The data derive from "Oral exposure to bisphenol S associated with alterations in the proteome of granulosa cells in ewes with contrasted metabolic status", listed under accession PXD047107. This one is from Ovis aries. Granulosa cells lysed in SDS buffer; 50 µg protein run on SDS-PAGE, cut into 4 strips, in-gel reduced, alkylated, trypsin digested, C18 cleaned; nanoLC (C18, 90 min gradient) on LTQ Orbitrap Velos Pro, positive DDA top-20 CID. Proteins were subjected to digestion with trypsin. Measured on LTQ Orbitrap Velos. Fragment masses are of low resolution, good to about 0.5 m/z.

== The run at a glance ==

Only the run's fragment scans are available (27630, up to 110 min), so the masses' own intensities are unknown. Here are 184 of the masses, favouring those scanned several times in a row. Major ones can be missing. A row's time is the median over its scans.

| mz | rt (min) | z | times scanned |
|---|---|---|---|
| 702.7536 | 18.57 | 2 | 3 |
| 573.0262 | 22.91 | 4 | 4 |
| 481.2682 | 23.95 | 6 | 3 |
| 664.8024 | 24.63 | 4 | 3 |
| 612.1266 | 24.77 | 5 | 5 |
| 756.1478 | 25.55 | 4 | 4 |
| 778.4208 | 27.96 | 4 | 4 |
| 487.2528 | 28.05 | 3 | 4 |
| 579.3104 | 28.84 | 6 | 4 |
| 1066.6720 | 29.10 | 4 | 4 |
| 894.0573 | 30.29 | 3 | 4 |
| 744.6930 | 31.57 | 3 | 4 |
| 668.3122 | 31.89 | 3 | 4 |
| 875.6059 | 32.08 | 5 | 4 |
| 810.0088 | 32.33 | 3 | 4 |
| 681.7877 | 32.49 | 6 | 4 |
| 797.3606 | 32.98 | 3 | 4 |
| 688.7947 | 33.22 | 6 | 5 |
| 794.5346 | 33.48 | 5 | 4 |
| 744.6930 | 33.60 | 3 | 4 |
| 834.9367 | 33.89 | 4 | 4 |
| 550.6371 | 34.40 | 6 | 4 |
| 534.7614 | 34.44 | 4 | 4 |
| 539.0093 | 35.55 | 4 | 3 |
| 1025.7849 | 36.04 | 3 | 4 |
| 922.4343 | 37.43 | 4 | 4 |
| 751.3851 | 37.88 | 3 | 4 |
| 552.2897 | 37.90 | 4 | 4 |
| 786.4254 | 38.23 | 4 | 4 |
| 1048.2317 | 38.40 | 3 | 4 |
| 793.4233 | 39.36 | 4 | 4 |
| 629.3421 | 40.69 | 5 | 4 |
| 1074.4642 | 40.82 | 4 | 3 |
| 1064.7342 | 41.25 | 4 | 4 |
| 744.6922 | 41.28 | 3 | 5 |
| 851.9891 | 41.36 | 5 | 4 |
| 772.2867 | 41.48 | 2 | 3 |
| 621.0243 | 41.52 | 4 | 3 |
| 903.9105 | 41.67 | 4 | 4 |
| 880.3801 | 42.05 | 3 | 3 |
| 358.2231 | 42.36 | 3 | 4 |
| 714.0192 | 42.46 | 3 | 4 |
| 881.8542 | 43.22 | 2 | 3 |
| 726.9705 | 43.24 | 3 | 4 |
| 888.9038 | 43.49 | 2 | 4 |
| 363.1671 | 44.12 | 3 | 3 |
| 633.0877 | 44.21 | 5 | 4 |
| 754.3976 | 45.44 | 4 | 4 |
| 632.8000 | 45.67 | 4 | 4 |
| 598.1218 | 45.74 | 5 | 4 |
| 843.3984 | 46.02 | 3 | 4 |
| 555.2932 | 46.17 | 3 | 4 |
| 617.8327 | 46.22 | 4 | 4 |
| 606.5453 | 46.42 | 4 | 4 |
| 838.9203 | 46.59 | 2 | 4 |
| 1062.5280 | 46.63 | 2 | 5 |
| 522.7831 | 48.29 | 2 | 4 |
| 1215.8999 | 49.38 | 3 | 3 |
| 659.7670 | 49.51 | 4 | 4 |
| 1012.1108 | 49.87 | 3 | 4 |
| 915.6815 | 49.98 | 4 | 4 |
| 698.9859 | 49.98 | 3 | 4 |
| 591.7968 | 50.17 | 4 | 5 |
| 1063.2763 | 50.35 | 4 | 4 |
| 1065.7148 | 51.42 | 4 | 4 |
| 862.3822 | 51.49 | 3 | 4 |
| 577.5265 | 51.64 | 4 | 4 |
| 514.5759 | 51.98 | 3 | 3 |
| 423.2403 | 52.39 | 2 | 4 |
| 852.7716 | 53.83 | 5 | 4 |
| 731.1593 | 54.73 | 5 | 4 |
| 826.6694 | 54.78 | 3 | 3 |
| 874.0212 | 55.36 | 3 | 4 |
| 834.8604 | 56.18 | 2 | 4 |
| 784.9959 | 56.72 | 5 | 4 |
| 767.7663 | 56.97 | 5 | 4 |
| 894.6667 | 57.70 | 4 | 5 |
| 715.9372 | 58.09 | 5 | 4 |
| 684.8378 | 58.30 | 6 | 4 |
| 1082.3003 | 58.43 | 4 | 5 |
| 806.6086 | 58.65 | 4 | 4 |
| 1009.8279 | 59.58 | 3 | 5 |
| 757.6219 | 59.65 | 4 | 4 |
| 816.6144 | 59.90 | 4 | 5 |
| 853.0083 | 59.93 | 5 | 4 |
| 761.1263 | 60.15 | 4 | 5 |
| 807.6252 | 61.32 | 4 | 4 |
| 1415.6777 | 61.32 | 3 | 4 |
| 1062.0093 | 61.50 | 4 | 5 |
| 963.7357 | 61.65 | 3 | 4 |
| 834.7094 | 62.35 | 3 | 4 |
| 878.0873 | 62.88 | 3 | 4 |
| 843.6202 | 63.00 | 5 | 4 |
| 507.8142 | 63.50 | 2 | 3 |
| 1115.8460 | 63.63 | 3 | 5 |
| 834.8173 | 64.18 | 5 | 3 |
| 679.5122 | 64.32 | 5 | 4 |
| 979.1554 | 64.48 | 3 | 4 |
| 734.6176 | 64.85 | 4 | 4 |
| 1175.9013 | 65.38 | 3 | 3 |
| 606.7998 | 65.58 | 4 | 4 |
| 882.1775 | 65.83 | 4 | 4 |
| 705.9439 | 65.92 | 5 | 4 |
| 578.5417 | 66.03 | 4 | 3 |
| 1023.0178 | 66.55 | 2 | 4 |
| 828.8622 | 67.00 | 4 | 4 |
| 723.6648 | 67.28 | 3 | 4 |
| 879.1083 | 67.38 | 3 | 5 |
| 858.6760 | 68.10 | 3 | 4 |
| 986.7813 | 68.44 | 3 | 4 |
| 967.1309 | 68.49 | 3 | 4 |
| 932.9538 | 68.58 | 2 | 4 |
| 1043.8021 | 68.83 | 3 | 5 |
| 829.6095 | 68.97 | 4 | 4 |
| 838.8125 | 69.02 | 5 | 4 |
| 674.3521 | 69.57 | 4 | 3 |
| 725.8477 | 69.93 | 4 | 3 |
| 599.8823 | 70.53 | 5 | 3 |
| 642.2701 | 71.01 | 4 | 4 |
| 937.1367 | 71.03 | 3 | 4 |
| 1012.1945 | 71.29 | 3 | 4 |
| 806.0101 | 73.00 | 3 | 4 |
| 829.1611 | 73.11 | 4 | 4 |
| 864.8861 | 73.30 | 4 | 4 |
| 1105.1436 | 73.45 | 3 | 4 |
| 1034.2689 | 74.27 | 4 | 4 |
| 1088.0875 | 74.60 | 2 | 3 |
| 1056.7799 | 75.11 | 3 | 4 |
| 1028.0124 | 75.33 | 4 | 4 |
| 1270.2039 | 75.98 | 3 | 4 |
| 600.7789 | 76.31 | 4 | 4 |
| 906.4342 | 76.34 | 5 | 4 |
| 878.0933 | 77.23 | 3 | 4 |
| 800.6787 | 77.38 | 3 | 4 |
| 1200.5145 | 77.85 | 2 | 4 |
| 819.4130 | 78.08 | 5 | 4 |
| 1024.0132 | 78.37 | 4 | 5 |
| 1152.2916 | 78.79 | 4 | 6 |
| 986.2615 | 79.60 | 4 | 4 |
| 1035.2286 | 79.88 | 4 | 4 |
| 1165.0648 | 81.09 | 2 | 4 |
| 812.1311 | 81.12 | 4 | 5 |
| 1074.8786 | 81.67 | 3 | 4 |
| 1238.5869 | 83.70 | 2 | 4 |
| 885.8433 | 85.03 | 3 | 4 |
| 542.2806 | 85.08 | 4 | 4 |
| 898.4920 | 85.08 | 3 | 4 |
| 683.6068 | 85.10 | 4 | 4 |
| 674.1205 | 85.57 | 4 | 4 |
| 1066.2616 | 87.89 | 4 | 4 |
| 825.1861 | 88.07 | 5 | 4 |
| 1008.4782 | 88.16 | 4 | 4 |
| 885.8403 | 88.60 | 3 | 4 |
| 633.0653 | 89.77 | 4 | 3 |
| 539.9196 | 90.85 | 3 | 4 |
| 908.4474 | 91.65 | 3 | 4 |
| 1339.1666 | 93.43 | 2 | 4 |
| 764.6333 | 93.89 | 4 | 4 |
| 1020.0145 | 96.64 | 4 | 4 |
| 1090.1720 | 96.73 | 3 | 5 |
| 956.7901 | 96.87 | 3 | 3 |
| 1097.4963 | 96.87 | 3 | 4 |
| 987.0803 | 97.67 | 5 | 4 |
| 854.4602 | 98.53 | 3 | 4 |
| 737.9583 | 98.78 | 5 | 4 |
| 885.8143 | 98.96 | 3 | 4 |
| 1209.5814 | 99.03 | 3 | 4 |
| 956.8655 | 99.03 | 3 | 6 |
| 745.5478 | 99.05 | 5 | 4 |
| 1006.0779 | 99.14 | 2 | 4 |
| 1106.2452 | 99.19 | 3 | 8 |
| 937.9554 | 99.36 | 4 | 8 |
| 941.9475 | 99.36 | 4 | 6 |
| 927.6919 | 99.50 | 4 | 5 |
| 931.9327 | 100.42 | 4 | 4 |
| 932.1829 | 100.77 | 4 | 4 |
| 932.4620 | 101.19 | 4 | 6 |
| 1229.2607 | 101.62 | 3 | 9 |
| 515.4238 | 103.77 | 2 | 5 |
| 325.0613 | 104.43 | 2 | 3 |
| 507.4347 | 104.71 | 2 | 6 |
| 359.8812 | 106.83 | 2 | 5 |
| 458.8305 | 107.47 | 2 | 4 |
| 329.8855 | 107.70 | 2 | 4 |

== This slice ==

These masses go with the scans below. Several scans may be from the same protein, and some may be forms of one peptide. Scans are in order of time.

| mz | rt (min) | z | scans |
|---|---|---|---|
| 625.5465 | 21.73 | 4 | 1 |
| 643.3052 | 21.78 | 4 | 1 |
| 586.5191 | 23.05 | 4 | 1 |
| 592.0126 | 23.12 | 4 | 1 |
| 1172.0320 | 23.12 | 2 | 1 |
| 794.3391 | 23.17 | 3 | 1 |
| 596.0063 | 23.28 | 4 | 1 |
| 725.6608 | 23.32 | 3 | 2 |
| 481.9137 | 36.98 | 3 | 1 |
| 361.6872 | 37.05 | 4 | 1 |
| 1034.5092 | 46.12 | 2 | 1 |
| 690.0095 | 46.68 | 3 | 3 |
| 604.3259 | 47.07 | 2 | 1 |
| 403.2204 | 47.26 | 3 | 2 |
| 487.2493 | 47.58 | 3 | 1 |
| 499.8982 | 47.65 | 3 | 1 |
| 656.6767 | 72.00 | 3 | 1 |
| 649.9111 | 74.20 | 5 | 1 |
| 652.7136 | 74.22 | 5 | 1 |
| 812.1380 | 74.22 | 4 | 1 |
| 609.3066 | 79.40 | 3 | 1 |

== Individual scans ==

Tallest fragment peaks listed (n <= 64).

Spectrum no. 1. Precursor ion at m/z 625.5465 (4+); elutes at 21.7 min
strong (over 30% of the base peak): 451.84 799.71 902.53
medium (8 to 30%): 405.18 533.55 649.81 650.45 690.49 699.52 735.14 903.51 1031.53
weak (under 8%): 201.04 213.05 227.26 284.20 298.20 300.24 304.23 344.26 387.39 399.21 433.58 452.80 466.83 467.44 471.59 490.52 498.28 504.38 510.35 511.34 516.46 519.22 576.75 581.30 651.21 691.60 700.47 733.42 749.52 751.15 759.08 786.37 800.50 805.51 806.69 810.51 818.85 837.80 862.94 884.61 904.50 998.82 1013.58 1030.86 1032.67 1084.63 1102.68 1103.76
Possible peptides:
- RAPEHGHGVEGGNVAEPDADVTER (90%)
Fragment annotation: y3 = 405.18 | y8^2 = 451.84 | y4 = 504.38 | y9^2 = 516.46 | b16^3 = 533.55 | y6 = 690.49 | y6 13C = 691.60 | b14^2 = 699.52 | b15^2 = 735.14 | b16^2 = 799.71 | y7 = 805.51 | y7 13C = 806.69 | y8-H2O = 884.61 | y8 = 902.53 | y8 13C = 903.51 | y9 = 1031.53 | y9 13C = 1032.67 | y10 = 1102.68 | y10 13C = 1103.76

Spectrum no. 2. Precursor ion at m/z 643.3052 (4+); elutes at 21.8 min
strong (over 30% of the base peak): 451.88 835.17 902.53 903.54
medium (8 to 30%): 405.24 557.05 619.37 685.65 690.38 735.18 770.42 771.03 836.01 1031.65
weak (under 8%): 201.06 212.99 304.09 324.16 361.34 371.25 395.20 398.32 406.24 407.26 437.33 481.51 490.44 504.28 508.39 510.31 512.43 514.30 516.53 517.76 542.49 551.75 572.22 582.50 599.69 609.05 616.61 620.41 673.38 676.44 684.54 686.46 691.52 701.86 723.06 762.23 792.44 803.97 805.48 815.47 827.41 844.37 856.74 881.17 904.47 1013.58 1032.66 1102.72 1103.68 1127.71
Compared with scan 1, this peptide measures about 71.03 Da heavier. Shared peaks include that scan's y4, y6, y7, y8, y8^2, y9, y9^2 and y10. Moved by the same mass, divided by the ion's charge: scan 1's b14^2 to 735.18 (b15^2 here), b15^2 to 770.42 (b16^2 here), b16^2 to 835.17 (b17^2 here), b16^3 to 557.05 (b17^3 here).
Possible peptides:
- ARAPEHGHGVEGGNVAEPDADVTER (99%)
Fragment annotation: y2 = 304.09 | y3 = 405.24 | y3 13C = 406.24 | y8^2 = 451.88 | y4 = 504.28 | y9^2 = 516.53 | b17^3 = 557.05 | y5 = 619.37 | y5 13C = 620.41 | y6-NH3 = 673.38 | b14^2 = 685.65 | y6 = 690.38 | y6 13C = 691.52 | b15^2 = 735.18 | b16^2 = 770.42 | y7 = 805.48 | b17^2 = 835.17 | y8 = 902.53 | y8 13C = 903.54 | y9-H2O = 1013.58 | y9 = 1031.65 | y9 13C = 1032.66 | y10 = 1102.72

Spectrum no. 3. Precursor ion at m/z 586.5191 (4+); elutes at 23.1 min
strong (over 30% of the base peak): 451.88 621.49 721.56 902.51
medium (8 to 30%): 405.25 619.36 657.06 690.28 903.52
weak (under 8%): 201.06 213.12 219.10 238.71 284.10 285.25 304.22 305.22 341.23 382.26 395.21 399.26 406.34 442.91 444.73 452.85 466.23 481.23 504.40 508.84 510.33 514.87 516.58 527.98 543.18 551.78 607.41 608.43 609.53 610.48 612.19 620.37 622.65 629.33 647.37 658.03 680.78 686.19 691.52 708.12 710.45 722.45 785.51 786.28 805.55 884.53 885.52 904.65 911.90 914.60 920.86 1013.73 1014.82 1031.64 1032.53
Compared with scan 1, the neutral mass is about 156.11 Da lighter. Shared peaks include scan 1's y3, y4, y6, y7, y8, y8^2 and y9. Moved by the same mass, divided by the ion's charge: that scan's b14^2 to 621.49 (b13^2 here), b15^2 to 657.06 (b14^2 here), b16^2 to 721.56 (b15^2 here).
Possible peptides:
- APEHGHGVEGGNVAEPDADVTER (99%)
Fragment annotation: y2 = 304.22 | y3 = 405.25 | y3 13C = 406.34 | y8^2 = 451.88 | y4 = 504.40 | b11^2 = 514.87 | y5 = 619.36 | y5 13C = 620.37 | b13^2 = 621.49 | b6 = 629.33 | b14^2 = 657.06 | y6 = 690.28 | b15^2 = 721.56 | y7 = 805.55 | y8-H2O = 884.53 | y8 = 902.51 | y8 13C = 903.52 | b9 = 914.60 | y9 = 1031.64 | y9 13C = 1032.53

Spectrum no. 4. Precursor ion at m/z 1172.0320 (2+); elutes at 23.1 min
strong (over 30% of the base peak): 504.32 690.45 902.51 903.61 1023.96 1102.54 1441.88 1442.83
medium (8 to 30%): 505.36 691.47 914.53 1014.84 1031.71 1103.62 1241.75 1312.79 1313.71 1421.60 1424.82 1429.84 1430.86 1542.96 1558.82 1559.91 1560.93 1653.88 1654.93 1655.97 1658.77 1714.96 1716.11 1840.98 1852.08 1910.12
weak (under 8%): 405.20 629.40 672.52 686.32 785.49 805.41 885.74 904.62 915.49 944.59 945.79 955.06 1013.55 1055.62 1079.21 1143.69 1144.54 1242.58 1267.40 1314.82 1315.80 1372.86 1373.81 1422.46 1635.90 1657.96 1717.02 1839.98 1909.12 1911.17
Same neutral mass as scan 3, at another charge and at about the same time. Shared peaks include that scan's b6, b9, y4, y6, y7, y8 and y9.
Possible peptides:
- APEHGHGVEGGNVAEPDADVTER (99%)
Fragment annotation: y4 = 504.32 | y4 13C = 505.36 | b6 = 629.40 | y6-H2O = 672.52 | b7 = 686.32 | y6 = 690.45 | y6 13C = 691.47 | b8 = 785.49 | y7 = 805.41 | y8 = 902.51 | y8 13C = 903.61 | b9 = 914.53 | b9 13C = 915.49 | y19^2 = 955.06 | y9-H2O = 1013.55 | y20-H2O^2 = 1014.84 | y20^2 = 1023.96 | y9 = 1031.71 | y21-H2O^2 = 1079.21 | y10 = 1102.54 | y10 13C = 1103.62 | b13 = 1241.75 | b13 13C = 1242.58 | b14 = 1312.79 | b14 13C = 1313.71 | y12 = 1315.80 | y13 = 1372.86 | y13 13C = 1373.81 | b15-NH3 = 1424.82 | y14 = 1429.84 | y14 13C = 1430.86 | b15 = 1441.88 | b15 13C = 1442.83 | y15 = 1558.82 | y15 13C = 1559.91 | b17-H2O = 1635.90 | b17 = 1653.88 | b17 13C = 1654.93 | y16 = 1657.96 | y16 13C = 1658.77 | y17 = 1714.96 | y17 13C = 1716.11 | b19 = 1839.98 | b19 13C = 1840.98 | y18 = 1852.08 | y19 = 1909.12 | y19 13C = 1910.12

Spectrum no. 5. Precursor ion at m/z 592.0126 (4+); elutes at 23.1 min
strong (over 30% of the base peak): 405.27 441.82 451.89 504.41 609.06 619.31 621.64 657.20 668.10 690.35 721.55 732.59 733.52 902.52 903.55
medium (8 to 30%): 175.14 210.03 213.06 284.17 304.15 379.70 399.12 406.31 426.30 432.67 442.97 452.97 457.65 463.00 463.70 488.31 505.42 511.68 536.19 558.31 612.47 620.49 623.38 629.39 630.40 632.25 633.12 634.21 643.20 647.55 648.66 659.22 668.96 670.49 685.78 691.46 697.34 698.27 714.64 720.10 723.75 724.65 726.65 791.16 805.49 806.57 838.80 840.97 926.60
Relative to scan 4, the neutral mass is about 21.97 Da heavier. Recurring here: that scan's b6, y4, y6, y7 and y8.
Possible peptides:
- APEHGHGVEGGNVAEPDADVTER with a sodium ion in place of a proton (+21.982 Da); the site is not settled (90%)
Fragment annotation: y1 = 175.14 | y2 = 304.15 | y3 = 405.27 | y3 13C = 406.31 | y8^2 = 451.89 | y4 = 504.41 | y4 13C = 505.42 | y11^2 or b13-H2O^2 = 612.47 | y5 = 619.31 | y5 13C = 620.49 | b13^2 or b19^3 = 621.64 | b6 = 629.39 | b6 13C = 630.40 | b14^2 = 657.20 | y6 = 690.35 | y6 13C = 691.46 | y14^2 = 726.65 | b15^2 = 732.59 | y15^2 = 791.16 | y7 = 805.49 | y7 13C = 806.57 | y8 = 902.52 | y8 13C = 903.55

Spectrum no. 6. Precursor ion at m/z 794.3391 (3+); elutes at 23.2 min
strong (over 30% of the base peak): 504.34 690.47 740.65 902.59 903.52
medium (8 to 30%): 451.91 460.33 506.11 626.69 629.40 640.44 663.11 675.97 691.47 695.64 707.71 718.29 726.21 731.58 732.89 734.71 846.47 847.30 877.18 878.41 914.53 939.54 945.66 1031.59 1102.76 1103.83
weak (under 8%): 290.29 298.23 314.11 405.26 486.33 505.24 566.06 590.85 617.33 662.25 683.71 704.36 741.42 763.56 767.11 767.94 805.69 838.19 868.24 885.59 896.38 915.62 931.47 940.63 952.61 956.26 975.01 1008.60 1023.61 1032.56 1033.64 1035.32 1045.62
Compared with scan 4, this peptide measures about 37.95 Da heavier. Shared peaks include scan 4's b6, y4, y6, y8, y9 and y10. Shifted by that mass: scan 4's b9 to 952.61.
Possible peptides:
- APEHGHGVEGGNVAEPDADVTER plus a calcium ion in place of two protons (+37.947 Da), site not determined (90%)
Fragment annotation: b3 = 298.23 | y3 = 405.26 | y8^2 = 451.91 | y4-H2O = 486.33 | y4 = 504.34 | y4 13C = 505.24 | b12^2 = 590.85 | b19^3 = 626.69 | b6 = 629.40 | b13^2 = 640.44 | b14^2 = 675.97 | y6 = 690.47 | y6 13C = 691.47 | y20^3 = 695.64 | b15-H2O^2 = 731.58 | b15^2 = 740.65 | b17^2 = 846.47 | y17^2 = 877.18 | y8-NH3 = 885.59 | y8 = 902.59 | y8 13C = 903.52 | b19^2 = 939.54 | y18^2 = 945.66 | b9 = 952.61 | y9 = 1031.59 | y9 13C = 1032.56 | y10 = 1102.76

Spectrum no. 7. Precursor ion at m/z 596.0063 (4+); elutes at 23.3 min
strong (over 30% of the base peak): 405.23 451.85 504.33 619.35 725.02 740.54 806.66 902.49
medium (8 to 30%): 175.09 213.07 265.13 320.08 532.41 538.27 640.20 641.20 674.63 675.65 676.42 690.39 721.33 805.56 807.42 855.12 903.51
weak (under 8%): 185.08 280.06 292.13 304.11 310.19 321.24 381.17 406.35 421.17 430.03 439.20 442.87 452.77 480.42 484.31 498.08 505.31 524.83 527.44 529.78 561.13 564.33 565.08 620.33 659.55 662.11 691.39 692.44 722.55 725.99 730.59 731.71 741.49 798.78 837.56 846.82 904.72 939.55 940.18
Possible peptides: unassigned

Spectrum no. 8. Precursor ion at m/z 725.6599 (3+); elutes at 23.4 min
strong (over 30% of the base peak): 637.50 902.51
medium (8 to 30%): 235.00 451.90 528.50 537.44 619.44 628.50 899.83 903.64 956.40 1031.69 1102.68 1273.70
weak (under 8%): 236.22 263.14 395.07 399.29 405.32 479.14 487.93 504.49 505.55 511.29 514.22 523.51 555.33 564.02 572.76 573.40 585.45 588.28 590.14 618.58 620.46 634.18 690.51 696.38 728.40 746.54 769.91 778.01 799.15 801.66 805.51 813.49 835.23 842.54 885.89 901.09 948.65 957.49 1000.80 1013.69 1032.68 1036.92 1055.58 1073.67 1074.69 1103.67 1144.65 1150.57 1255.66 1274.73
Against scan 3, this peptide measures about 168.09 Da lighter. Shared peaks include that scan's y3, y4, y5, y6, y7, y8, y8^2 and y9. Moved by the same mass, divided by the ion's charge: that scan's b9 to 746.54 (b7 here), b13^2 to 537.44 (b11^2 here), b15^2 to 637.50 (b13^2 here).
Possible peptides:
- EHGHGVEGGNVAEPDADVTER (99%)
Fragment annotation: y3 = 405.32 | y8^2 = 451.90 | b10^2 = 487.93 | y4 = 504.49 | b11-H2O^2 = 528.50 | b11^2 = 537.44 | y5 = 619.44 | y5 13C = 620.46 | b13-H2O^2 = 628.50 | b13^2 = 637.50 | y6 = 690.51 | b7 = 746.54 | y7 = 805.51 | b9-H2O = 842.54 | y8 = 902.51 | y8 13C = 903.64 | y9-H2O = 1013.69 | y9 = 1031.69 | y9 13C = 1032.68 | b11-H2O = 1055.58 | b11 = 1073.67 | b11 13C = 1074.69 | y10 = 1102.68 | y10 13C = 1103.67 | b12 = 1144.65 | b13-H2O = 1255.66 | b13 = 1273.70 | b13 13C = 1274.73

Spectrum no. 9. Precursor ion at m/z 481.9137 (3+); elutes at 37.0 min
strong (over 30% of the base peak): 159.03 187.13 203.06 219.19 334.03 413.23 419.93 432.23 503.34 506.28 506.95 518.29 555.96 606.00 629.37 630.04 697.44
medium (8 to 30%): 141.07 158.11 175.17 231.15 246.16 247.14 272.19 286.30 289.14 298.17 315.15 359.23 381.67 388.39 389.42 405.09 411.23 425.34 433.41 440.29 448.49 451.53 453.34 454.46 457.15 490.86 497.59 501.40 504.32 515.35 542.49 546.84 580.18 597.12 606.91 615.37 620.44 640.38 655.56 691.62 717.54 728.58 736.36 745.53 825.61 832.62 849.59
Possible peptides:
- GEFVWKGHAWAR (99%)
Fragment annotation: y1-NH3 = 158.11 | y1 = 175.17 | b2 = 187.13 | y2 = 246.16 | y7^2 = 413.23 | y10^3 = 419.93 | y3 = 432.23 | y3 13C = 433.41 | y4 = 503.34 | y4 13C = 504.32 | y8^2 = 506.28 | b9^2 = 506.95 | y9^2 = 555.96 | y10^2 = 629.37 | y5 = 640.38 | y6 = 697.44 | y7 = 825.61

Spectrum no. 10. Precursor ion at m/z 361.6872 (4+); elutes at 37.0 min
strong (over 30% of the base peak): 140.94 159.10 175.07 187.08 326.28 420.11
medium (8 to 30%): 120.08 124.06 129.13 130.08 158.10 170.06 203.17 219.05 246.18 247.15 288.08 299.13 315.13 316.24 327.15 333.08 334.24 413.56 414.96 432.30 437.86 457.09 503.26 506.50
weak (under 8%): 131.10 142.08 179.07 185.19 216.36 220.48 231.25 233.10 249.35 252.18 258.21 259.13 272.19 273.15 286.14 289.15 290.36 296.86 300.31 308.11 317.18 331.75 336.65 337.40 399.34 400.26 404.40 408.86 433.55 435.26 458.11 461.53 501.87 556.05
The same neutral mass as scan 9, in a different charge state and at about the same time. The peaks in common include that scan's b2, y1, y2, y3, y4, y7^2, y8^2 and y10^3.
Possible peptides:
- GEFVWKGHAWAR (99%)
Fragment annotation: F immonium = 120.08 | y1-NH3 = 158.10 | W immonium = 159.10 | y1 = 175.07 | b2 = 187.08 | y2 = 246.18 | b3 = 334.24 | y7^2 = 413.56 | y10^3 = 420.11 | y3 = 432.30 | y4 = 503.26 | y8^2 = 506.50

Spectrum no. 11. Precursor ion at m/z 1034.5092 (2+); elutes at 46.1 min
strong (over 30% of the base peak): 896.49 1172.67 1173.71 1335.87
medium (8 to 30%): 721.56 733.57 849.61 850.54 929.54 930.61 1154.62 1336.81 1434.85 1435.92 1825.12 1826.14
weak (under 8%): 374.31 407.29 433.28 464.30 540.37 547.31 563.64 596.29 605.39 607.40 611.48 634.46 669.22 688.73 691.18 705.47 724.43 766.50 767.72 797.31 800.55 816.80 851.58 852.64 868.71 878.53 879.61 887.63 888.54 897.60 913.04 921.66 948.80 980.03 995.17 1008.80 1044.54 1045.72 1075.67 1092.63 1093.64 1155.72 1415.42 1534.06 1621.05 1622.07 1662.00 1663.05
Possible peptides:
- GDKFWVYPPEKGQEYPK (99%)
Fragment annotation: y3 = 407.29 | b5 = 634.46 | a6 = 705.47 | y6 = 721.56 | b6 = 733.57 | y7 = 849.61 | a7 = 868.71 | b7-H2O = 878.53 | b7 = 896.49 | b7 13C = 897.60 | y15^2 = 948.80 | y9 = 1075.67 | y10-H2O = 1154.62 | y10 = 1172.67 | y10 13C = 1173.71 | y11 = 1335.87 | y11 13C = 1336.81 | y12 = 1434.85 | y12 13C = 1435.92 | y13 = 1621.05 | y13 13C = 1622.07 | b14 = 1662.00 | b14 13C = 1663.05 | b15 = 1825.12 | b15 13C = 1826.14

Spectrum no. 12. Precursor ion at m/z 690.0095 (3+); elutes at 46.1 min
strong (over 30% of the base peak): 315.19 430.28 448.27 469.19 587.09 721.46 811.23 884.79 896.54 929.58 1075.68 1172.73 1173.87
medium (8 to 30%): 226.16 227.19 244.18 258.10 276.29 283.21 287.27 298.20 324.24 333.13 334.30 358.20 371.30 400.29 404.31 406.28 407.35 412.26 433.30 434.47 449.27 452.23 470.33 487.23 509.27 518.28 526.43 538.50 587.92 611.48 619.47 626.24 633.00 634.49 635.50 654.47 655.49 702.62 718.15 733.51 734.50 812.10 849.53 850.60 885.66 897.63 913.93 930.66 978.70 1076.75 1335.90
The same neutral mass as scan 11, at another charge and at about the same time. Shared peaks include that scan's b6, b7, y3, y6, y7, y9, y10 and y11.
Possible peptides:
- GDKFWVYPPEKGQEYPK (99%)
Fragment annotation: y2 = 244.18 | b3-H2O = 283.21 | y3 = 407.35 | b4-H2O = 430.28 | b4 = 448.27 | b12^3 = 469.19 | y9^2 = 538.50 | y10^2 = 587.09 | y15^3 = 633.00 | b5 = 634.49 | y12^2 = 718.15 | y6 = 721.46 | b6 = 733.51 | b6 13C = 734.50 | y13^2 = 811.23 | y7 = 849.53 | y7 13C = 850.60 | y14^2 = 884.79 | b7 = 896.54 | b7 13C = 897.63 | y8 = 978.70 | y9 = 1075.68 | y9 13C = 1076.75 | y10 = 1172.73 | y10 13C = 1173.87 | y11 = 1335.90

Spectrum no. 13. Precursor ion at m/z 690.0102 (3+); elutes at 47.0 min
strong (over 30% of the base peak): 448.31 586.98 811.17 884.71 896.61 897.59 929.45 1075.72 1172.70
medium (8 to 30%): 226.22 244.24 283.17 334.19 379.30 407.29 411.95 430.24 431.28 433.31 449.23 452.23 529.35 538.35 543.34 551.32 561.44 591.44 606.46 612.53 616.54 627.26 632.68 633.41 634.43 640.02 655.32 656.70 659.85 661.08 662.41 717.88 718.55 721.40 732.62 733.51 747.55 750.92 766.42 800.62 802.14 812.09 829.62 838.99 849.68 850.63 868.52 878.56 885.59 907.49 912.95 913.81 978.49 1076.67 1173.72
The same precursor as scan 12. Recurring here: scan 12's y7, y9, y9^2, y10, y10^2, y12^2, y13^2 and y14^2.
Possible peptides:
- GDKFWVYPPEKGQEYPK (99%)
Fragment annotation: y2-H2O = 226.22 | y2 = 244.24 | y3 = 407.29 | b4 = 448.31 | b4 13C = 449.23 | y9^2 = 538.35 | y10^2 = 586.98 | a5 = 606.46 | b5 = 634.43 | y12^2 = 717.88 | y6 = 721.40 | b6 = 733.51 | y13^2 = 811.17 | y7 = 849.68 | y7 13C = 850.63 | a7 = 868.52 | b7-H2O = 878.56 | y14^2 = 884.71 | b7 = 896.61 | b7 13C = 897.59 | b15^2 = 912.95 | y9 = 1075.72 | y9 13C = 1076.67 | y10 = 1172.70 | y10 13C = 1173.72

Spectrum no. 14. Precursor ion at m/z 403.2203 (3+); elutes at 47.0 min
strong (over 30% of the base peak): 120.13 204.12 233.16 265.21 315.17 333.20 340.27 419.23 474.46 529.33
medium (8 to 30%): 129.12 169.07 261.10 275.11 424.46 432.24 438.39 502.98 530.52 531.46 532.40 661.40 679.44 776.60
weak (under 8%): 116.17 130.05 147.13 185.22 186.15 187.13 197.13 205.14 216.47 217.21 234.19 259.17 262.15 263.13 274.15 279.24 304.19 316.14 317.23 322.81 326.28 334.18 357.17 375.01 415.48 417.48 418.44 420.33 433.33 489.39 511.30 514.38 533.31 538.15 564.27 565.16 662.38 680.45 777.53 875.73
Possible peptides:
- FLRFDPVEGK (99%)
Fragment annotation: F immonium = 120.13 | y1-H2O = 129.12 | y1 = 147.13 | y2-H2O = 186.15 | y2 = 204.12 | a2 = 233.16 | b2 = 261.10 | y5^2 = 265.21 | y3-H2O = 315.17 | y6^2 = 322.81 | y3 = 333.20 | b5^2 = 340.27 | y4 = 432.24 | y4 13C = 433.33 | b7^2 = 438.39 | y8^2 = 474.46 | b8^2 = 502.98 | y5-H2O = 511.30 | y5 = 529.33 | y5 13C = 530.52 | b4 = 564.27 | b4 13C = 565.16 | b5-H2O = 661.40 | b5 = 679.44 | b5 13C = 680.45

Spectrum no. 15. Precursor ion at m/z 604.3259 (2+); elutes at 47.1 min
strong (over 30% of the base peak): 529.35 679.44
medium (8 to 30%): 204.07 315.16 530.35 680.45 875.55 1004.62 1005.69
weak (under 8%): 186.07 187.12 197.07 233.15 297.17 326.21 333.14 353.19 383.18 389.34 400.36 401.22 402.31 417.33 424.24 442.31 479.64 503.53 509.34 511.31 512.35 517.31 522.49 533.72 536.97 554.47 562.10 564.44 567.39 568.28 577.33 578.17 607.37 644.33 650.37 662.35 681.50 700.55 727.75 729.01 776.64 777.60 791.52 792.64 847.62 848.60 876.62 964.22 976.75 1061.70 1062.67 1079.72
Same neutral mass as scan 14, at another charge and at about the same time. Recurring here: scan 14's b5, y2, y3 and y5.
Possible peptides:
- FLRFDPVEGK (99%)
Fragment annotation: y2 = 204.07 | y3-H2O = 315.16 | y3 = 333.14 | b3 = 417.33 | y5-H2O = 511.31 | y5 = 529.35 | y5 13C = 530.35 | b5-NH3 = 662.35 | b5 = 679.44 | b5 13C = 680.45 | y7 = 791.52 | y7 13C = 792.64 | a7 = 847.62 | b7 = 875.55 | b7 13C = 876.62 | b8 = 1004.62 | b8 13C = 1005.69 | b9 = 1061.70 | b9 13C = 1062.67

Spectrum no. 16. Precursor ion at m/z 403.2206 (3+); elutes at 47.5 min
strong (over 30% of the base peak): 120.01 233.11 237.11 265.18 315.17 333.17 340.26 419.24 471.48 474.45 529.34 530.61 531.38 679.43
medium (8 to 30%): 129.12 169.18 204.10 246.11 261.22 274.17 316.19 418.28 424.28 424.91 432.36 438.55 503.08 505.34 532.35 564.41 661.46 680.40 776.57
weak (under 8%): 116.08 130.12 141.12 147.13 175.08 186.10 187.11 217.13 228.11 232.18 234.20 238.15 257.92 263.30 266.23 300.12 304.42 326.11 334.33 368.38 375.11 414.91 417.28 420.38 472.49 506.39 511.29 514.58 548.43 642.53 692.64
Same precursor as scan 14. Recurring here: that scan's b8^2, y1, y2, y3, y4, y5, y5^2 and y8^2.
Possible peptides:
- FLRFDPVEGK (99%)
Fragment annotation: F immonium = 120.01 | y1-H2O = 129.12 | y1 = 147.13 | y2 = 204.10 | a2 = 233.11 | b2 = 261.22 | y5^2 = 265.18 | y3 = 333.17 | b5^2 = 340.26 | b3 = 417.28 | y4 = 432.36 | b7^2 = 438.55 | y8^2 = 474.45 | b8^2 = 503.08 | y5-H2O = 511.29 | y5 = 529.34 | b4 = 564.41 | b5 = 679.43 | b5 13C = 680.40 | b6 = 776.57

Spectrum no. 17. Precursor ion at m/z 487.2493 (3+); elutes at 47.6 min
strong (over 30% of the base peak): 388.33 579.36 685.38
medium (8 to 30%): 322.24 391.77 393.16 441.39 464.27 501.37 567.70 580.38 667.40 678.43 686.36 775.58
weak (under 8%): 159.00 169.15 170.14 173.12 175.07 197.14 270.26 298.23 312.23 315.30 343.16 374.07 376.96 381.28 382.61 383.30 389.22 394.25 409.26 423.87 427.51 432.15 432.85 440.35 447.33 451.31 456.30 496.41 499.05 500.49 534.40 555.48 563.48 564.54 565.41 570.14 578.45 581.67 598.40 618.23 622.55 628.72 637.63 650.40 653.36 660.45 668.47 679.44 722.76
Possible peptides:
- WKDAPSPVDAAFR (99%)
Fragment annotation: b2-NH3 = 298.23 | b2 = 315.30 | y2 = 322.24 | y7^2 = 388.33 | b7^2 = 391.77 | y3 = 393.16 | y3 13C = 394.25 | b8^2 = 441.39 | y4-NH3 = 447.33 | y4 = 464.27 | b4 = 501.37 | y5 = 579.36 | b5 = 598.40 | b6-H2O = 667.40 | y6 = 678.43 | y6 13C = 679.44 | b6 = 685.38 | b6 13C = 686.36 | y7 = 775.58

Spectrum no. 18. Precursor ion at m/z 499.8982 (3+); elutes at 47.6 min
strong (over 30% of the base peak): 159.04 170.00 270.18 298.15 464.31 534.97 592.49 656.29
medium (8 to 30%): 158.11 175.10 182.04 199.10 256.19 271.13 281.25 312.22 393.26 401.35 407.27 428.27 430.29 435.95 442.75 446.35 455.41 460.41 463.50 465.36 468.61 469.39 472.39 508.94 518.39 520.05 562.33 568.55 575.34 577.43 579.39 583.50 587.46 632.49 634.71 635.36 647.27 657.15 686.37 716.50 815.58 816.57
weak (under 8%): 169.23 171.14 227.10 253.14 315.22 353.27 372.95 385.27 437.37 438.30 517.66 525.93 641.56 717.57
Relative to scan 17, this peptide measures about 37.95 Da heavier. The peaks in common include scan 17's b2, y3 and y4. Shifted by that mass, divided by the ion's charge: scan 17's y6 to 716.50, y7^2 to 407.27.
Possible peptides:
- WKDAPSPVDAAFR and a calcium ion in place of two protons (+37.947 Da), position not fixed by the fragments (90%)
Fragment annotation: b2^2 or y1-NH3 = 158.11 | W immonium = 159.04 | y1 = 175.10 | b2-NH3 = 298.15 | b2 = 315.22 | y3 = 393.26 | y7^2 = 407.27 | b3 = 430.29 | y4-H2O = 446.35 | y4 = 464.31 | y4 13C = 465.36 | b9-H2O^2 = 508.94 | b9^2 = 517.66 | y10-H2O^2 = 525.93 | y10^2 = 534.97 | y11^2 = 592.49 | y12^2 = 656.29 | y6 = 716.50

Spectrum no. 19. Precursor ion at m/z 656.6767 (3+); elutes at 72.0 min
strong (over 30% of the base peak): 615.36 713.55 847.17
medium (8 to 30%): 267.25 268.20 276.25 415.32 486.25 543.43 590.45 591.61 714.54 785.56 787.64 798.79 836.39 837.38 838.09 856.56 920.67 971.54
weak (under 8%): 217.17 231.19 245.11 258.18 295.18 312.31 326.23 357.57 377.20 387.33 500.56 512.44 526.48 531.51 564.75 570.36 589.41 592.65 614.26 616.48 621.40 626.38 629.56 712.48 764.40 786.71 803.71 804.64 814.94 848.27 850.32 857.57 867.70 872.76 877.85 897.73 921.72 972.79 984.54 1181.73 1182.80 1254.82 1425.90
Possible peptides:
- KFPGIPFPLDAAVE[Methyl]C[Carbamidomethyl]HR (80%)
- KFPGIPFPLDAAVEC[Carbamidomethyl]HR[Methyl] (10%)
The peaks do not settle the modification site.
Fragment annotation under the best match: b2 = 276.25 | y2 = 312.31 | y8^2 = 486.25 | b5-NH3 = 526.48 | b5 = 543.43 | y10^2 = 591.61 | y4 = 615.36 | y4 13C = 616.48 | y12^2 = 713.55 | y6 = 785.56 | y6 13C = 786.71 | b7 = 787.64 | y14^2 = 798.79 | y15-H2O^2 = 838.09 | y15^2 = 847.17 | y7 = 856.56 | y7 13C = 857.57 | b16^2 = 897.73 | y16^2 = 920.67 | y8 = 971.54 | y10 = 1181.73 | b12 = 1254.82 | y12 = 1425.90

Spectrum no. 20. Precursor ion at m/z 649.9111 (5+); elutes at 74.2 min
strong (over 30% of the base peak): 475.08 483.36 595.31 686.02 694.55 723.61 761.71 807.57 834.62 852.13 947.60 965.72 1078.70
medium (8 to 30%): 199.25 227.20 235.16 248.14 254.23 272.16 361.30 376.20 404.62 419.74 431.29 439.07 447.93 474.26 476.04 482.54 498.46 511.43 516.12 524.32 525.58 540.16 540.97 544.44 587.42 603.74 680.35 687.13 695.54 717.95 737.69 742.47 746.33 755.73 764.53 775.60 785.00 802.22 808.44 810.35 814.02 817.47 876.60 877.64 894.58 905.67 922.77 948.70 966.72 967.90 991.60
Possible peptides:
- C[Carbamidomethyl]SPHLVLSALLSDNHGATYAFSENHYWR (99%)
Fragment annotation: b2 = 248.14 | y2 = 361.30 | b7^2 = 404.62 | b8^2 = 447.93 | b9^2 = 483.36 | y3 = 524.32 | b10^2 = 540.16 | b5 = 595.31 | y17^3 = 686.02 | b6 = 694.55 | b6 13C = 695.54 | y18^3 = 723.61 | y11^2 = 737.69 | y5 = 775.60 | y20^3 = 785.00 | b7 = 807.57 | b7 13C = 808.44 | y21^3 or b15-H2O^2 = 814.02 | b8-H2O = 876.60 | b8 = 894.58 | b9-H2O = 947.60 | b9-H2O 13C = 948.70 | b9 = 965.72 | b9 13C = 966.72 | y7 = 991.60 | b10 = 1078.70

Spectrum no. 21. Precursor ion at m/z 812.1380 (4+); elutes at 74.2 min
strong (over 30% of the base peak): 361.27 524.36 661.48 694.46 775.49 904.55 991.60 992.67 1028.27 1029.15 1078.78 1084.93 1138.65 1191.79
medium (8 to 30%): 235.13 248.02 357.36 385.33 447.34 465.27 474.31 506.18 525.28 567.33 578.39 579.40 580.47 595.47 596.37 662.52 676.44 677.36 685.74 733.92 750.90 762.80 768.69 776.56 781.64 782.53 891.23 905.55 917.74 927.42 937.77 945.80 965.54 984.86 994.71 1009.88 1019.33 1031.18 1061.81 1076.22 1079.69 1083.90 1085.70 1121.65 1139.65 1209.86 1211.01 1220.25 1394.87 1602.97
Same neutral mass as scan 20, in a different charge state and at about the same time. Shared peaks include scan 20's b5, b6, b9, b10, y2, y3, y5 and y7.
Possible peptides:
- C[Carbamidomethyl]SPHLVLSALLSDNHGATYAFSENHYWR (99%)
Fragment annotation: y2 = 361.27 | y3 = 524.36 | y3 13C = 525.28 | y14^3 = 580.47 | b5 = 595.47 | y4 = 661.48 | b6-H2O = 676.44 | b6 = 694.46 | y5 = 775.49 | y5 13C = 776.56 | b22^3 = 781.64 | y6 = 904.55 | y6 13C = 905.55 | b18^2 = 937.77 | b9 = 965.54 | y16^2 = 984.86 | y7 = 991.60 | y7 13C = 992.67 | y17^2 = 1028.27 | b10 = 1078.78 | b10 13C = 1079.69 | y18^2 = 1084.93 | y8-NH3 = 1121.65 | y8 = 1138.65 | y8 13C = 1139.65 | b11 = 1191.79 | y21^2 = 1220.25

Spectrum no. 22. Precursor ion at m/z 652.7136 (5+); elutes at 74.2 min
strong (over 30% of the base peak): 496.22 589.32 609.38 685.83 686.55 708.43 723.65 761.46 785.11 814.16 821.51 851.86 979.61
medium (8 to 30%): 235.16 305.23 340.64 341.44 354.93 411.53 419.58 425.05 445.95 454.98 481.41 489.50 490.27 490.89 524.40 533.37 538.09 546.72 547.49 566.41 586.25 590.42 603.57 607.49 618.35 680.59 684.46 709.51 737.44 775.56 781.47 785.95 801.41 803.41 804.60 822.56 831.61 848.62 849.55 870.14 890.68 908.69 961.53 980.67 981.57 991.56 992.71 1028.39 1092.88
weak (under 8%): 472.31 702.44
Against scan 21, the neutral mass is about 14.01 Da heavier. Shared peaks include that scan's y3, y5 and y7. Shifted by that mass: that scan's b5 to 609.38, b6 to 708.43, b9 to 979.61.
Possible peptides:
- C[Propionamide]SPHLVLSALLSDNHGATYAFSENHYWR (70%)
- anything else (30%)
Fragment annotation: b5^2 = 305.23 | b6^2 = 354.93 | b7^2 = 411.53 | b8^2 = 454.98 | b4 = 496.22 | y3 = 524.40 | b11^2 = 603.57 | b5 = 609.38 | y17^3 = 685.83 | b6 = 708.43 | b6 13C = 709.51 | y18^3 = 723.65 | y11^2 = 737.44 | b14^2 or y19^3 = 761.46 | y5 = 775.56 | y20^3 = 785.11 | y13^2 = 801.41 | y21^3 = 814.16 | b7 = 821.51 | b7 13C = 822.56 | y22^3 = 851.86 | y14^2 = 870.14 | b8 = 908.69 | b9-H2O = 961.53 | b9 = 979.61 | b9 13C = 980.67 | y7 = 991.56 | y7 13C = 992.71

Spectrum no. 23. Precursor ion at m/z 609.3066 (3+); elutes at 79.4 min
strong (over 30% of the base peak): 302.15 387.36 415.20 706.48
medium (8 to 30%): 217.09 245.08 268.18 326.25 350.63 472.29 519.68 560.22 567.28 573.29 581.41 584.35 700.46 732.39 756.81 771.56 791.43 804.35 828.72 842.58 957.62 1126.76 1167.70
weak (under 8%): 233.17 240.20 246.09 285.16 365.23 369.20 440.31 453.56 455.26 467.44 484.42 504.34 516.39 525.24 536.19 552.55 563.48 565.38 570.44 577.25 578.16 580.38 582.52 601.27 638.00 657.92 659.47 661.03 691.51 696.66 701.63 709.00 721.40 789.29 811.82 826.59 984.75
Possible peptides:
- FPGIPFPLDAAVEC[Carbamidomethyl]HR (99%)
Fragment annotation: b2 = 245.08 | b3 = 302.15 | a4 = 387.36 | b4 = 415.20 | y3-NH3 = 455.26 | y3 = 472.29 | b10-H2O^2 = 519.68 | y10^2 or y4-NH3 = 584.35 | y4 = 601.27 | y11^2 = 657.92 | b6 = 659.47 | y5 = 700.46 | y5 13C = 701.63 | y12^2 = 706.48 | y6 = 771.56 | y14^2 = 791.43 | b15^2 = 826.59 | y7 = 842.58 | y8 = 957.62 | b9 = 984.75 | b11 = 1126.76 | y10 = 1167.70

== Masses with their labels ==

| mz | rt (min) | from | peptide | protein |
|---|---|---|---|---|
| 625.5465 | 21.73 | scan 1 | RAPEHGHGVEGGNVAEPDADVTER | HPX |
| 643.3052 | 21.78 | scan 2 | ARAPEHGHGVEGGNVAEPDADVTER | HPX |
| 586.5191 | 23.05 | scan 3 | APEHGHGVEGGNVAEPDADVTER | HPX |
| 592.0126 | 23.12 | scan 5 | APEHGHGVEGGNVAEPDADVTER with a sodium ion in place of a proton (+21.982 Da) (unlocalised) | HPX |
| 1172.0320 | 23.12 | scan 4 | APEHGHGVEGGNVAEPDADVTER | HPX |
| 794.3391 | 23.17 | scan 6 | APEHGHGVEGGNVAEPDADVTER with a calcium ion in place of two protons (+37.947 Da); the site is not settled | HPX |
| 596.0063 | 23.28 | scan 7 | not assigned | - |
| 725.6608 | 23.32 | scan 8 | EHGHGVEGGNVAEPDADVTER | HPX |
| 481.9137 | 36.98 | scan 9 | GEFVWKGHAWAR | HPX |
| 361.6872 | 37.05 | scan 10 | GEFVWKGHAWAR | HPX |
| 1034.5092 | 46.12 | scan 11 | GDKFWVYPPEKGQEYPK | HPX |
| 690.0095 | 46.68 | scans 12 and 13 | GDKFWVYPPEKGQEYPK | HPX |
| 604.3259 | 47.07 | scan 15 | FLRFDPVEGK | HPX |
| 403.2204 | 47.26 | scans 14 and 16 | FLRFDPVEGK | HPX |
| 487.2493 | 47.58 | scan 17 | WKDAPSPVDAAFR | HPX |
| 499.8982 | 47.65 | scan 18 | WKDAPSPVDAAFR with a calcium ion in place of two protons (+37.947 Da); the site is not settled | HPX |
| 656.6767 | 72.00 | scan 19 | KFPGIPFPLDAAVE[Methyl]C[Carbamidomethyl]HR (site uncertain) | HPX |
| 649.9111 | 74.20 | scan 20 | C[Carbamidomethyl]SPHLVLSALLSDNHGATYAFSENHYWR | HPX |
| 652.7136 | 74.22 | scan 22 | C[Propionamide]SPHLVLSALLSDNHGATYAFSENHYWR (uncertain) | HPX, if the peptide is right |
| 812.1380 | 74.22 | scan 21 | C[Carbamidomethyl]SPHLVLSALLSDNHGATYAFSENHYWR | HPX |
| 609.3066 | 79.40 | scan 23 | FPGIPFPLDAAVEC[Carbamidomethyl]HR | HPX |

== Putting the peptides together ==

- Scans 1, 2, 3, 4, 5, 6, 8, 9, 10, 11, 12, 13, 14, 15, 16, 17, 18, 19, 20, 21 and 23: 11 peptides of Hemopexin (HPX, A0AC11BH07). These scans cover residues 27-51, 74-85, 92-104, 115-131, 136-152, 207-216 and 250-277 of its 459 residues. Scan 22 may belong here too.